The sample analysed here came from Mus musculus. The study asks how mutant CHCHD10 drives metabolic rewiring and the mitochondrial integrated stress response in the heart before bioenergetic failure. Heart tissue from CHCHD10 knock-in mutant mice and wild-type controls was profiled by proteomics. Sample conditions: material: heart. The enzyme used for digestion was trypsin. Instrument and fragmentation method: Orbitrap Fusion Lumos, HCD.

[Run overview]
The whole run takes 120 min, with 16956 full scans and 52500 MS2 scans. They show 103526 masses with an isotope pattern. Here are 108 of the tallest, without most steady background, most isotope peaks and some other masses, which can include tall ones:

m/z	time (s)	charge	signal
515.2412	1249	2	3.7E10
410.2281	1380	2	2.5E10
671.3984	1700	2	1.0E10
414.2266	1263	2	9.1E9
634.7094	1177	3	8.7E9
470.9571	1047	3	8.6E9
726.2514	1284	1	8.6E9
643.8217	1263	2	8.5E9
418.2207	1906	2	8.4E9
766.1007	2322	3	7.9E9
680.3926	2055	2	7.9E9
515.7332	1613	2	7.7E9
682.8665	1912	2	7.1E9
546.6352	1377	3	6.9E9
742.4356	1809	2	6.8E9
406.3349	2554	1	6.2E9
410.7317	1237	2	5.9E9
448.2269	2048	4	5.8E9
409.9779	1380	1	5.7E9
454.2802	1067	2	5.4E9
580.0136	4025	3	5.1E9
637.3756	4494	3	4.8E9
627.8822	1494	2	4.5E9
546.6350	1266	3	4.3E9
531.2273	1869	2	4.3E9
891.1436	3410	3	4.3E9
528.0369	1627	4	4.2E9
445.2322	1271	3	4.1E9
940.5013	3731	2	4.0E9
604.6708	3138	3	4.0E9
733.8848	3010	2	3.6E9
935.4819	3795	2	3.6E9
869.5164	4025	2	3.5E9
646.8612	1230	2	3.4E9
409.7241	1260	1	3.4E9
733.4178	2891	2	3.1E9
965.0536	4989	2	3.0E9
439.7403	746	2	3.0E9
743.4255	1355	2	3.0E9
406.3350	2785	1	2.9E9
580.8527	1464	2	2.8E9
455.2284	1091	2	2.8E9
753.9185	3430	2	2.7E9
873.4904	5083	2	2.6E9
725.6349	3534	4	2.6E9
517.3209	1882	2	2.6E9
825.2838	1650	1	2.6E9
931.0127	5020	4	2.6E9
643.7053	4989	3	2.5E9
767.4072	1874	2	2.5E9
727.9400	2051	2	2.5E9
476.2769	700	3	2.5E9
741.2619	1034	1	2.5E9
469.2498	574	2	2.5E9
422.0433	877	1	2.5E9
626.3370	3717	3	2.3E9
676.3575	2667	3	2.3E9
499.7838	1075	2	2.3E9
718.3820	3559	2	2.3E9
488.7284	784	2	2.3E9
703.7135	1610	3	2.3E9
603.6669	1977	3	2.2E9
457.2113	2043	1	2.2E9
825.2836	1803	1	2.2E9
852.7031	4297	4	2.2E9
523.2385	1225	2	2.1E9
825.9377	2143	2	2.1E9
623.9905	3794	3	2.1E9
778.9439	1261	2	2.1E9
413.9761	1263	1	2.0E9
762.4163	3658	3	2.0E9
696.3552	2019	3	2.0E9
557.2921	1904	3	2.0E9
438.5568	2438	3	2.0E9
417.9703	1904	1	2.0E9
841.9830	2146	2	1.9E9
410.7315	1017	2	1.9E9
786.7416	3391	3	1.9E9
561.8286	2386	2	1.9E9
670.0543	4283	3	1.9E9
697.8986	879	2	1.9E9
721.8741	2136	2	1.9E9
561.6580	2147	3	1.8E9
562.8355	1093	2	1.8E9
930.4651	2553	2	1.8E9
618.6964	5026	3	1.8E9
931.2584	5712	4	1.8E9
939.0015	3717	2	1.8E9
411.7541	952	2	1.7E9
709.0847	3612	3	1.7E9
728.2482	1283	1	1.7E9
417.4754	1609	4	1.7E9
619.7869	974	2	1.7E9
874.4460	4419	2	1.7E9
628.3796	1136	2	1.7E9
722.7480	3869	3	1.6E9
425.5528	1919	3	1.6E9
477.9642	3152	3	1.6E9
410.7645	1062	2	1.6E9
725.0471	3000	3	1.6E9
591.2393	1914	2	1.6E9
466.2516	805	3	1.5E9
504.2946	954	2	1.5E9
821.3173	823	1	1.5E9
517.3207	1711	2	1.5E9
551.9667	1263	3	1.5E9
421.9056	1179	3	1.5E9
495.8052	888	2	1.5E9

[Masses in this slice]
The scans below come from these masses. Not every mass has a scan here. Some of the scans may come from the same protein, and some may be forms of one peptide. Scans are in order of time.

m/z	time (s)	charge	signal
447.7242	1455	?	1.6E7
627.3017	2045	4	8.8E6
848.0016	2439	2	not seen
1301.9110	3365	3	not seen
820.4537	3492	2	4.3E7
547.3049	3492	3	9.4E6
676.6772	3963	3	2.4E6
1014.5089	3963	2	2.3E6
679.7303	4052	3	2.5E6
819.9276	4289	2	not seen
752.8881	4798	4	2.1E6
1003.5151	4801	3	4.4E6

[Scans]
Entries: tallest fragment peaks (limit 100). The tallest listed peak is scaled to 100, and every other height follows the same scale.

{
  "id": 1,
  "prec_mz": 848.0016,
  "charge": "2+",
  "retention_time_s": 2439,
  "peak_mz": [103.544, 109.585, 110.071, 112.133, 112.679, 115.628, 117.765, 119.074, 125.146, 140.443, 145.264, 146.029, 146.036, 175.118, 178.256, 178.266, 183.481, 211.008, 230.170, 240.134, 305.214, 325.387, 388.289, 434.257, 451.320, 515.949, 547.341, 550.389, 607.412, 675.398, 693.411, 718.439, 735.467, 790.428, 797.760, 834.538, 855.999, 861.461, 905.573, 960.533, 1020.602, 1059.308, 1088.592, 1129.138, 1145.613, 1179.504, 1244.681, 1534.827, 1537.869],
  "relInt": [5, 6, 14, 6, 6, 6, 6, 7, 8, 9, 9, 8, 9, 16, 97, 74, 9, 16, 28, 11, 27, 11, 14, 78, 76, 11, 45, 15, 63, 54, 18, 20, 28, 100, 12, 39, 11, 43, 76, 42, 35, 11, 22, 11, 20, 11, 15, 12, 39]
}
Assigned peaks: 451.32 [y1 +K(+304.21)], 550.39 [y2 +V], 607.41 [y3 +G], 735.47 [y4 +Q], 834.54 [y5 +V], 905.57 [y6 +A], 1020.60 [y7 +N(+0.98)], 434.26 [b1 +(+304.21)-E], 547.34 [b2 +I], 675.40 [b3 +Q], 790.43 [b4 +N(+0.98)], 861.46 [b5 +A], 960.53 [b6 +V], 1088.59 [b7 +Q], 1145.61 [b8 +G], 1244.68 [b9 +V], 718.44 [y4-NH3], 305.21 [tag ion]
First choice: (+304.21)-EIQN(+0.98)AVQGVK(+304.21) - firm, 99%

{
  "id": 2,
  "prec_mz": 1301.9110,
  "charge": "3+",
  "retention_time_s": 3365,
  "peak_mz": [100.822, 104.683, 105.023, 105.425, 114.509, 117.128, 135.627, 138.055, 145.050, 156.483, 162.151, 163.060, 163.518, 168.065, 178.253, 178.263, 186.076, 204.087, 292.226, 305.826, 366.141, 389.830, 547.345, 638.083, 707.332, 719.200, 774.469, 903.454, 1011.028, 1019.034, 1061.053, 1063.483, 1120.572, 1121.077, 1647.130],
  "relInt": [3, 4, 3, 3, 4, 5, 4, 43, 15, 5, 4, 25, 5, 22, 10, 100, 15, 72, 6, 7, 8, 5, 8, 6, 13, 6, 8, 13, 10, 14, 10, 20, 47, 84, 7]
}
Assigned peaks: 707.33 [y6], 903.45 [y8 +PV], 1063.48 [y9 +C(+57.02)], 547.35 [b2 +(+304.21)-EL], 774.47 [b4 +NI], 138.06 [oxonium HexNAc fragment], 168.07 [oxonium HexNAc-2H2O], 186.08 [oxonium HexNAc-H2O], 204.09 [oxonium HexNAc], 366.14 [oxonium HexHexNAc], 1019.03 [Y0^2+], 1120.57 [Y1^2+], 1121.08 [Y1^2+ isotope]
First choice: (+304.21)-ELN(+1864.63)ISIC(+57.02)PVSQTSER isolated at M+2 - good, 90%

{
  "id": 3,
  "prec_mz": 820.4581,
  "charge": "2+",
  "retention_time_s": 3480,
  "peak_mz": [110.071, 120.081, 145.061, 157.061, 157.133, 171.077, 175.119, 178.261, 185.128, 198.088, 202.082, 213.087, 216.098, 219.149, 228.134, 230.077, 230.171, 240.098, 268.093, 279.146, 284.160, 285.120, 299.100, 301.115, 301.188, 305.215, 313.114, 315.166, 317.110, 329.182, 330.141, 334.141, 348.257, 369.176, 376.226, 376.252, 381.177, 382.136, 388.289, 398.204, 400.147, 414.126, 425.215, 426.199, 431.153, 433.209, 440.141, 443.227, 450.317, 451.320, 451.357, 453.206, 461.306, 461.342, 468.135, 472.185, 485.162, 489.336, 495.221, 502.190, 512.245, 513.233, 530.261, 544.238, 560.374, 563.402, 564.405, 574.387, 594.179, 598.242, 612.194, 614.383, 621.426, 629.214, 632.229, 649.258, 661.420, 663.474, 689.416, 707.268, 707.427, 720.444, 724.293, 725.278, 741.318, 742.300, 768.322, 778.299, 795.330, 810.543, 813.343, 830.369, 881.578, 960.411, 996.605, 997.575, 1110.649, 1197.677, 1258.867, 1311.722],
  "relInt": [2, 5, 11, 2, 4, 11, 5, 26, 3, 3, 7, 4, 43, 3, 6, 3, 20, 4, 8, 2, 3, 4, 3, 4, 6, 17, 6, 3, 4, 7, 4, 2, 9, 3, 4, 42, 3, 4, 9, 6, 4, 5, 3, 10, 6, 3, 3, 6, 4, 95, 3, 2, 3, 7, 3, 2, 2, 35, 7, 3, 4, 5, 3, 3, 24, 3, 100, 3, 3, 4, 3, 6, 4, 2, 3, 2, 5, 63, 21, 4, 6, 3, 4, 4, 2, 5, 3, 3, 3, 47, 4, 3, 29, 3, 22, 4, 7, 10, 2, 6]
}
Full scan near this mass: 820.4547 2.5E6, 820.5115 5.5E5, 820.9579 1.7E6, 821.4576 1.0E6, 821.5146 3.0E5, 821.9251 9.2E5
Assigned peaks: 451.32 [y1 +K(+304.21)], 564.41 [y2 +L], 663.47 [y3 +V], 810.54 [y4 +F], 881.58 [y5 +A], 996.61 [y6 +D], 1110.65 [y7 +N], 1197.68 [y8 +S], 1311.72 [y9 +N], 145.06 [b2 +SG], 216.10 [b3 +A], 329.18 [b4 +L], 443.23 [b5 +N], 530.26 [b6 +S], 830.37 [b9 +NDA], 198.09 [b3-H2O], 425.22 [b5-H2O], 426.20 [b5-NH3], 512.25 [b6-H2O], 513.23 [b6-NH3], 741.32 [b8-H2O], 742.30 [b8-NH3], 813.34 [b9-NH3], 960.41 [b10-NH3], 301.19 [a4], 157.13 [int AL-CO], 185.13 [int AL], 202.08 [int NS], 228.13 [int LN], 230.08 [int ND], 299.10 [int SND-H2O], 301.12 [int NDA], 315.17 [int LNS], 317.11 [int SND], 334.14 [int DAF], 431.15 [int NSND], 433.21 [int DAFV], 120.08 [imm. F], 305.22 [tag ion]
First choice: SGALNSNDAFVLK(+304.21) - good, 90%

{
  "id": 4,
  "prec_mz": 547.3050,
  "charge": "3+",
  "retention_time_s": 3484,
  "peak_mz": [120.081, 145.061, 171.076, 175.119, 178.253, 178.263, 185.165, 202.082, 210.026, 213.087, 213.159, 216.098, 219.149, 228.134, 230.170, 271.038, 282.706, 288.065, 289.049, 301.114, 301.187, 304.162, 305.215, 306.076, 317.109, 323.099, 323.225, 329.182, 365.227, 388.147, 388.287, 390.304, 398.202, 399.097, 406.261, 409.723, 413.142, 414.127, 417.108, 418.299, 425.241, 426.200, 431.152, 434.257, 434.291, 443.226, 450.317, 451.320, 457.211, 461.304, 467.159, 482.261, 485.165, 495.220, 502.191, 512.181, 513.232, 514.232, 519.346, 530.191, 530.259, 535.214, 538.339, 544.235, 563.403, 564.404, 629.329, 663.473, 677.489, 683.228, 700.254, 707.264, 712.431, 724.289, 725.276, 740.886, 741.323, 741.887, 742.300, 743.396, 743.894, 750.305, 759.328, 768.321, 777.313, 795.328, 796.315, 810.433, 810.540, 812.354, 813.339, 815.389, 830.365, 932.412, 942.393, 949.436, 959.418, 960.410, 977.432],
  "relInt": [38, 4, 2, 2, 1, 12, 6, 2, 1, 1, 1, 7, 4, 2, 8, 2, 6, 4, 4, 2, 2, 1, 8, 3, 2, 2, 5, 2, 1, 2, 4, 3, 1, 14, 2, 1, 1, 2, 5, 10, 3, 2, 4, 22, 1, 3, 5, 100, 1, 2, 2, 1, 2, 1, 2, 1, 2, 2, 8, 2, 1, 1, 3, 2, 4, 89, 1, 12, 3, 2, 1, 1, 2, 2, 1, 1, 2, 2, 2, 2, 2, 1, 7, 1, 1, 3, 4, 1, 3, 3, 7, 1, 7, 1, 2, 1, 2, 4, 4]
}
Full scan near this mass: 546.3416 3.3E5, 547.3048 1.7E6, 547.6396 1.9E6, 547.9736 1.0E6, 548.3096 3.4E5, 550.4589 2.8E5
Same neutral mass as scan 3, in a different charge state and at about the same time. Shared peaks include scan 3's b4, b5, b6, b9, y1, y2, y3 and y4.
Assigned peaks: 451.32 [y1 +K(+304.21)], 564.40 [y2 +L], 282.71 [y2^2+], 663.47 [y3 +V], 810.54 [y4 +F], 145.06 [b2 +SG], 216.10 [b3 +A], 329.18 [b4 +L], 443.23 [b5 +N], 530.26 [b6 +S], 759.33 [b8 +ND], 830.37 [b9 +A], 977.43 [b10 +F], 434.29 [y1-NH3], 426.20 [b5-NH3], 513.23 [b6-NH3], 741.32 [b8-H2O], 742.30 [b8-NH3], 812.35 [b9-H2O], 813.34 [b9-NH3], 959.42 [b10-H2O], 960.41 [b10-NH3], 301.19 [a4], 949.44 [a10], 185.17 [int VL-CO], 202.08 [int NS], 213.16 [int VL], 228.13 [int LN], 301.11 [int NDA], 317.11 [int SND], 388.15 [int SNDA], 431.15 [int NSND], 120.08 [imm. F], 305.22 [tag ion]
First choice: SGALNSNDAFVLK(+304.21) - firm, 99%

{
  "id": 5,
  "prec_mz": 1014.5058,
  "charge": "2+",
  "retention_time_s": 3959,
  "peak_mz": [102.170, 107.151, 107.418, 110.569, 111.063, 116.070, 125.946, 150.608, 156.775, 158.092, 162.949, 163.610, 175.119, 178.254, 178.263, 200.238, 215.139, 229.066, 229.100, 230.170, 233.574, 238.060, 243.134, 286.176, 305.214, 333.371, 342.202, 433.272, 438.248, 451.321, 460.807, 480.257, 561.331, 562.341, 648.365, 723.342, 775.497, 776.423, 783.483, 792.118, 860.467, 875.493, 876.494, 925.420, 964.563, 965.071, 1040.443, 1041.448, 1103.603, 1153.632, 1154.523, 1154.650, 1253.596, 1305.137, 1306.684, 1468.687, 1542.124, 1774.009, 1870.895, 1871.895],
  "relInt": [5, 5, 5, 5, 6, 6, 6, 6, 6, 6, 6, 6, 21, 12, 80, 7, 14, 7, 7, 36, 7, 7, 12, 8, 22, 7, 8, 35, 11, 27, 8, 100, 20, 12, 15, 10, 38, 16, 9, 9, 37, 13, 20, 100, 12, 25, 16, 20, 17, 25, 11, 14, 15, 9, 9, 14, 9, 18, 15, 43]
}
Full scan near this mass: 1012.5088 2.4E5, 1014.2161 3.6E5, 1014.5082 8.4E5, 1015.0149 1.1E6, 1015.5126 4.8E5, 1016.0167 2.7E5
Assigned peaks: 175.12 [y1 +R], 480.26 [y4 +SFA], 723.34 [y6 +QD], 925.42 [y8 +AM], 1040.44 [y9 +D], 433.27 [b1 +(+304.21)-Q], 561.33 [b2 +Q], 648.37 [b3 +S], 776.42 [b4 +Q], 875.49 [b5 +V], 1103.60 [b7 +LD], 158.09 [y1-NH3], 305.21 [tag ion], 1041.45 [y9 isotope]
First choice: (+304.21)-QQSQVLDAMQDSFAR - good, 90%

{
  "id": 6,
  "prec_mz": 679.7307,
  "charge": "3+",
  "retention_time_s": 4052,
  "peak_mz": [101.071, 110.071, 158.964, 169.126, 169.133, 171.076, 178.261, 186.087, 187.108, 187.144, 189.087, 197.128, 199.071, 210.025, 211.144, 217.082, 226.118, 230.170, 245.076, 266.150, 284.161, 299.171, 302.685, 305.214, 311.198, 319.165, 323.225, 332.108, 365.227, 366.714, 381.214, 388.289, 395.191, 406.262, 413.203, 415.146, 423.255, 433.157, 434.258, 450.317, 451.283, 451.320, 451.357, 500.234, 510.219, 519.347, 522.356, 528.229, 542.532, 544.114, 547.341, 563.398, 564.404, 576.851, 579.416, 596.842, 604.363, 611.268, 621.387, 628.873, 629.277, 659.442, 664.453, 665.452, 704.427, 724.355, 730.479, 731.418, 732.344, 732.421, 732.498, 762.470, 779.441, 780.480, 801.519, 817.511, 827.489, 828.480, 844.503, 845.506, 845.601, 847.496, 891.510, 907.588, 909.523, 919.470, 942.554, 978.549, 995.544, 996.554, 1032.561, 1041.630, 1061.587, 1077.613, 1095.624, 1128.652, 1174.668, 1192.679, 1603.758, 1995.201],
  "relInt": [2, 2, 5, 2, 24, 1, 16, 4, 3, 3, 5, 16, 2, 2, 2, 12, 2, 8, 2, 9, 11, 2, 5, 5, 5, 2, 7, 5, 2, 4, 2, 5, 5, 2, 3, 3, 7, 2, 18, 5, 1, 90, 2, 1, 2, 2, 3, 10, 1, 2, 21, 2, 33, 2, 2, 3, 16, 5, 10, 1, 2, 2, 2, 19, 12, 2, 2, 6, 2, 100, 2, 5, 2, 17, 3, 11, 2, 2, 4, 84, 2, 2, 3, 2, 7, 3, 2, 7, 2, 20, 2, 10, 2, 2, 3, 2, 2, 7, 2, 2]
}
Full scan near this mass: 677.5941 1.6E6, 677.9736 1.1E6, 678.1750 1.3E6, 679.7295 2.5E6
Assigned peaks: 451.32 [y1 +K(+304.21)], 564.40 [y2 +L], 665.45 [y3 +T], 780.48 [y4 +D], 909.52 [y5 +E], 996.55 [y6 +S], 1095.62 [y7 +V], 1192.68 [y8 +P], 596.84 [y8^2+], 434.26 [b1 +(+304.21)-E], 547.34 [b2 +I], 604.36 [b3 +G], 732.42 [b4 +Q], 845.51 [b5 +L], 942.55 [b6 +P], 1041.63 [b7 +V], 1128.65 [b8 +S], 762.47 [y4-H2O], 891.51 [y5-H2O], 978.55 [y6-H2O], 1077.61 [y7-H2O], 1174.67 [y8-H2O], 827.49 [b5-H2O], 828.48 [b5-NH3], 406.26 [a1], 519.35 [a2], 704.43 [a4], 817.51 [a5], 169.13 [int PV-CO], 186.09 [int GQ], 187.11 [int VS], 189.09 [int SE-CO], 197.13 [int PV], 199.07 [int SE-H2O], 211.14 [int LP], 217.08 [int SE], 245.08 [int ED], 266.15 [int PVS-H2O], 284.16 [int PVS], 299.17 [int IGQ], 332.11 [int SED], 413.20 [int PVSE], 433.16 [int SEDT], 528.23 [int PVSED], 629.28 [int PVSEDT], 101.07 [imm. Q], 305.21 [tag ion]
First choice: (+304.21)-EIGQLPVSEDTLK(+304.21) - firm, 99%

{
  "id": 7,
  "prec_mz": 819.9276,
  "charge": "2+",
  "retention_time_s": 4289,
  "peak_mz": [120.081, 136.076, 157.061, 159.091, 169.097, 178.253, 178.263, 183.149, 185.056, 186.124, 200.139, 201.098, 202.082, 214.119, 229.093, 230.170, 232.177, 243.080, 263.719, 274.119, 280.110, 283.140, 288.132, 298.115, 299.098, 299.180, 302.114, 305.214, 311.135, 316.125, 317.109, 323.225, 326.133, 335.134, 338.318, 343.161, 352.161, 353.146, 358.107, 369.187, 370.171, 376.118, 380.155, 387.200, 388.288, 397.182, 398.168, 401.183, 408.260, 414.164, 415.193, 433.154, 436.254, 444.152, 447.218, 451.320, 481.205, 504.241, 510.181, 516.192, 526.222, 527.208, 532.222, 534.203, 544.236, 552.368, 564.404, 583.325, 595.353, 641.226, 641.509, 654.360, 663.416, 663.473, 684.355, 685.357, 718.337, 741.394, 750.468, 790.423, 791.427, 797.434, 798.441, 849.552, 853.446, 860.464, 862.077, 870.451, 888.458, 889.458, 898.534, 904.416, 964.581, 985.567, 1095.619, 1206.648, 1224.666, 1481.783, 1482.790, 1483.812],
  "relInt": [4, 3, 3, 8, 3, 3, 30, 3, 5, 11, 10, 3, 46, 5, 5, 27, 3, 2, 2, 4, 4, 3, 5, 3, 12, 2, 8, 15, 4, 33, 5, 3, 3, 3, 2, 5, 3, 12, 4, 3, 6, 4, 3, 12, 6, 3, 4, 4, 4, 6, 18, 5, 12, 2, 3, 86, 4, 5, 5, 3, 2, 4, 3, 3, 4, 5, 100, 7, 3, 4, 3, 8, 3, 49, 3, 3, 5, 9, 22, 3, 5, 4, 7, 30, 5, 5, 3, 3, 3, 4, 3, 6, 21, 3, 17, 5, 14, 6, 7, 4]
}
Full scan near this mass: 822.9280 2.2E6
Assigned peaks: 451.32 [y1 +K(+304.21)], 564.40 [y2 +L], 663.47 [y3 +V], 849.55 [y4 +W], 964.58 [y5 +D], 1095.62 [y6 +M], 1224.67 [y7 +E], 202.08 [b2 +SN], 316.13 [b3 +N], 415.19 [b4 +V], 544.24 [b5 +E], 1206.65 [y7-H2O], 185.06 [b2-NH3], 298.12 [b3-H2O], 299.10 [b3-NH3], 397.18 [b4-H2O], 398.17 [b4-NH3], 526.22 [b5-H2O], 527.21 [b5-NH3], 288.13 [a3], 387.20 [a4], 186.12 [int NV-CO], 201.10 [int NN-CO], 214.12 [int NV], 229.09 [int NN], 274.12 [int DW-CO], 302.11 [int DW], 343.16 [int NVE], 358.11 [int EMD-H2O], 376.12 [int EMD], 401.18 [int DWV], 433.15 [int MDW], 532.22 [int MDWV], 159.09 [imm. W], 305.21 [tag ion]
First choice: SNNVEMDWVLK(+304.21) - firm, 99%

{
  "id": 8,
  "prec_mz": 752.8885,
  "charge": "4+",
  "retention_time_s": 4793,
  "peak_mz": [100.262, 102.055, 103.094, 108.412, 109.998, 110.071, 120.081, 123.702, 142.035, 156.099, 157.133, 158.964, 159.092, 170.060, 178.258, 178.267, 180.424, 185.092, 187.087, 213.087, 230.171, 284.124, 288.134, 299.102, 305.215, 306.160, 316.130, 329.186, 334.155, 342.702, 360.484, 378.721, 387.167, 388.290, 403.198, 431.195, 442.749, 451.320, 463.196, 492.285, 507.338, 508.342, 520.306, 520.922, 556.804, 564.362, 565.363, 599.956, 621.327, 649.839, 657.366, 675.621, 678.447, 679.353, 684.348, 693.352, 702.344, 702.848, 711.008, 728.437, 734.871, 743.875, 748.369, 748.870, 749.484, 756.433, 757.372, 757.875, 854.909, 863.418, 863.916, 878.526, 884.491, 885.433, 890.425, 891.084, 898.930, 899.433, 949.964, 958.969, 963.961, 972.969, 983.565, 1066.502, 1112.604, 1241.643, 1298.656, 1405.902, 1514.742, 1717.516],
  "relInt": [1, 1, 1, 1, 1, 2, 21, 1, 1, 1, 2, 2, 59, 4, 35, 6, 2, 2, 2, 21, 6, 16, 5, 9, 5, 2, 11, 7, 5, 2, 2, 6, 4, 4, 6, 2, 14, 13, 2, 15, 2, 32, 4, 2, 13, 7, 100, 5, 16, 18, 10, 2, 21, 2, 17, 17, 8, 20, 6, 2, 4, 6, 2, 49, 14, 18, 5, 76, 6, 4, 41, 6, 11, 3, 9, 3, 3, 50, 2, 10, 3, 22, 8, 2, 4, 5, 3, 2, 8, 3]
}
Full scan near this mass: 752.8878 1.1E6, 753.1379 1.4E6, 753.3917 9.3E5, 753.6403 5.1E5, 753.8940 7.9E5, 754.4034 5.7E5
Assigned peaks: 451.32 [y1 +K(+304.21)], 508.34 [y2 +G], 565.36 [y3 +G], 678.45 [y4 +L], 749.48 [y5 +A], 878.53 [y6 +E], 520.31 [b2 +(+304.21)-SQ], 657.37 [b3 +H], 329.19 [b3^2+], 756.43 [b4 +V], 378.72 [b4^2+], 884.49 [b5 +Q], 442.75 [b5^2+], 983.57 [b6 +V], 492.29 [b6^2+], 1112.60 [b7 +E], 556.80 [b7^2+], 1241.64 [b8 +E], 621.33 [b8^2+], 1298.66 [b9 +G], 649.84 [b9^2+], 693.35 [b10^2+ +S], 1514.74 [b11 +E], 757.88 [b11^2+], 863.92 [b13^2+ +PD], 899.43 [b14^2+ +A], 972.97 [b15^2+ +F], 684.35 [b10-H2O^2+], 748.87 [b11-H2O^2+], 854.91 [b13-H2O^2+], 890.43 [b14-H2O^2+], 963.96 [b15-H2O^2+], 728.44 [a4], 185.09 [int PD-CO], 213.09 [int PD], 284.12 [int PDA], 288.13 [int WE-CO], 306.16 [int FW-CO], 316.13 [int WE], 334.16 [int FW], 387.17 [int WEA], 431.20 [int PDAF], 463.20 [int FWE], 102.06 [imm. E], 110.07 [imm. H], 120.08 [imm. F], 159.09 [imm. W], 305.22 [tag ion]
First choice: (+304.21)-SQHVQVEEGSEPDAFWEALGGK(+304.21) - firm, 99%

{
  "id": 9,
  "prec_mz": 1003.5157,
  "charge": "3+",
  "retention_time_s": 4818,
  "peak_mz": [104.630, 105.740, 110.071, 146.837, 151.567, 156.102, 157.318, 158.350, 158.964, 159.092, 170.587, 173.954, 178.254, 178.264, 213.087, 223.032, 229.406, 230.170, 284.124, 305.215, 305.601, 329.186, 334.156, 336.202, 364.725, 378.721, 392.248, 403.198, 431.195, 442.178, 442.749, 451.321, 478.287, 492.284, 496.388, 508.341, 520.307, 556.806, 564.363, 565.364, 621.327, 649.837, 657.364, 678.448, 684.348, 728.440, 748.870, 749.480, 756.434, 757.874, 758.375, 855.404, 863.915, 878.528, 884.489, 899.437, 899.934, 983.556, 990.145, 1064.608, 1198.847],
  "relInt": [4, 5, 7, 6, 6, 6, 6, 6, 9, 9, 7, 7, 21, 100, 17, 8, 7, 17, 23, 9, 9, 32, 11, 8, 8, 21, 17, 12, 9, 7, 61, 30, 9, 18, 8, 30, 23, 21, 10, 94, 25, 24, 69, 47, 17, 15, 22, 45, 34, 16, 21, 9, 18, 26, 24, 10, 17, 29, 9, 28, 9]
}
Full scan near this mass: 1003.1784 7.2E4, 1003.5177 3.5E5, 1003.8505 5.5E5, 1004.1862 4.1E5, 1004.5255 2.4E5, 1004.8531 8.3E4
The same neutral mass as scan 8, at another charge and at about the same time. Shared peaks include that scan's b13^2+, b14^2+, y1, y2, y3, y4, y5 and y6.
Assigned peaks: 451.32 [y1 +K(+304.21)], 508.34 [y2 +G], 565.36 [y3 +G], 678.45 [y4 +L], 749.48 [y5 +A], 878.53 [y6 +E], 1064.61 [y7 +W], 392.25 [b1 +(+304.21)-S], 520.31 [b2 +Q], 657.36 [b3 +H], 329.19 [b3^2+], 756.43 [b4 +V], 378.72 [b4^2+], 884.49 [b5 +Q], 442.75 [b5^2+], 983.56 [b6 +V], 492.28 [b6^2+], 556.81 [b7^2+ +E], 621.33 [b8^2+ +E], 649.84 [b9^2+ +G], 757.87 [b11^2+ +SE], 863.92 [b13^2+ +PD], 899.44 [b14^2+ +A], 684.35 [b10-H2O^2+], 748.87 [b11-H2O^2+], 855.40 [b13-NH3^2+], 728.44 [a4], 213.09 [int PD], 284.12 [int PDA], 334.16 [int FW], 431.20 [int PDAF], 110.07 [imm. H], 159.09 [imm. W], 305.22 [tag ion], 758.38 [b11^2+ isotope], 899.93 [b14^2+ isotope]
First choice: (+304.21)-SQHVQVEEGSEPDAFWEALGGK(+304.21) - firm, 99%

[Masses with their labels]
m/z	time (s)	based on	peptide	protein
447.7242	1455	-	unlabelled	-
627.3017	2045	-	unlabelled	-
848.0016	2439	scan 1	(+304.21)-EIQN(+0.98)AVQGVK(+304.21)	Clu
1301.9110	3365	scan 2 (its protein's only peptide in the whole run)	(+304.21)-ELN(+1864.63)ISIC(+57.02)PVSQTSER isolated at M+2	Man2b1 (rests on one peptide)
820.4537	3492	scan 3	SGALNSNDAFVLK(+304.21)	Gsn
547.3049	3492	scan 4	SGALNSNDAFVLK(+304.21)	Gsn
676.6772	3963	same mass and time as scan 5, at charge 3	(+304.21)-QQSQVLDAMQDSFAR	Clu
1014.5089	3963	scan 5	(+304.21)-QQSQVLDAMQDSFAR	Clu
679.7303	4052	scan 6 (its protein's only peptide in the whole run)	(+304.21)-EIGQLPVSEDTLK(+304.21)	Ngrn (rests on one peptide)
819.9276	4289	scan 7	SNNVEMDWVLK(+304.21)	Hnrnph1
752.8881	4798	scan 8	(+304.21)-SQHVQVEEGSEPDAFWEALGGK(+304.21)	Gsn
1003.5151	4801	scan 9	(+304.21)-SQHVQVEEGSEPDAFWEALGGK(+304.21)	Gsn

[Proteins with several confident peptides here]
- Scans 1 and 5: 2 peptides of Clusterin (Clu, Q06890). These scans cover residues 44-53 and 167-181 of its 448 residues.
- Scans 3, 4, 8 and 9: 2 peptides of Gelsolin (Gsn, P13020). These scans cover residues 583-595 and 625-646 of its 780 residues.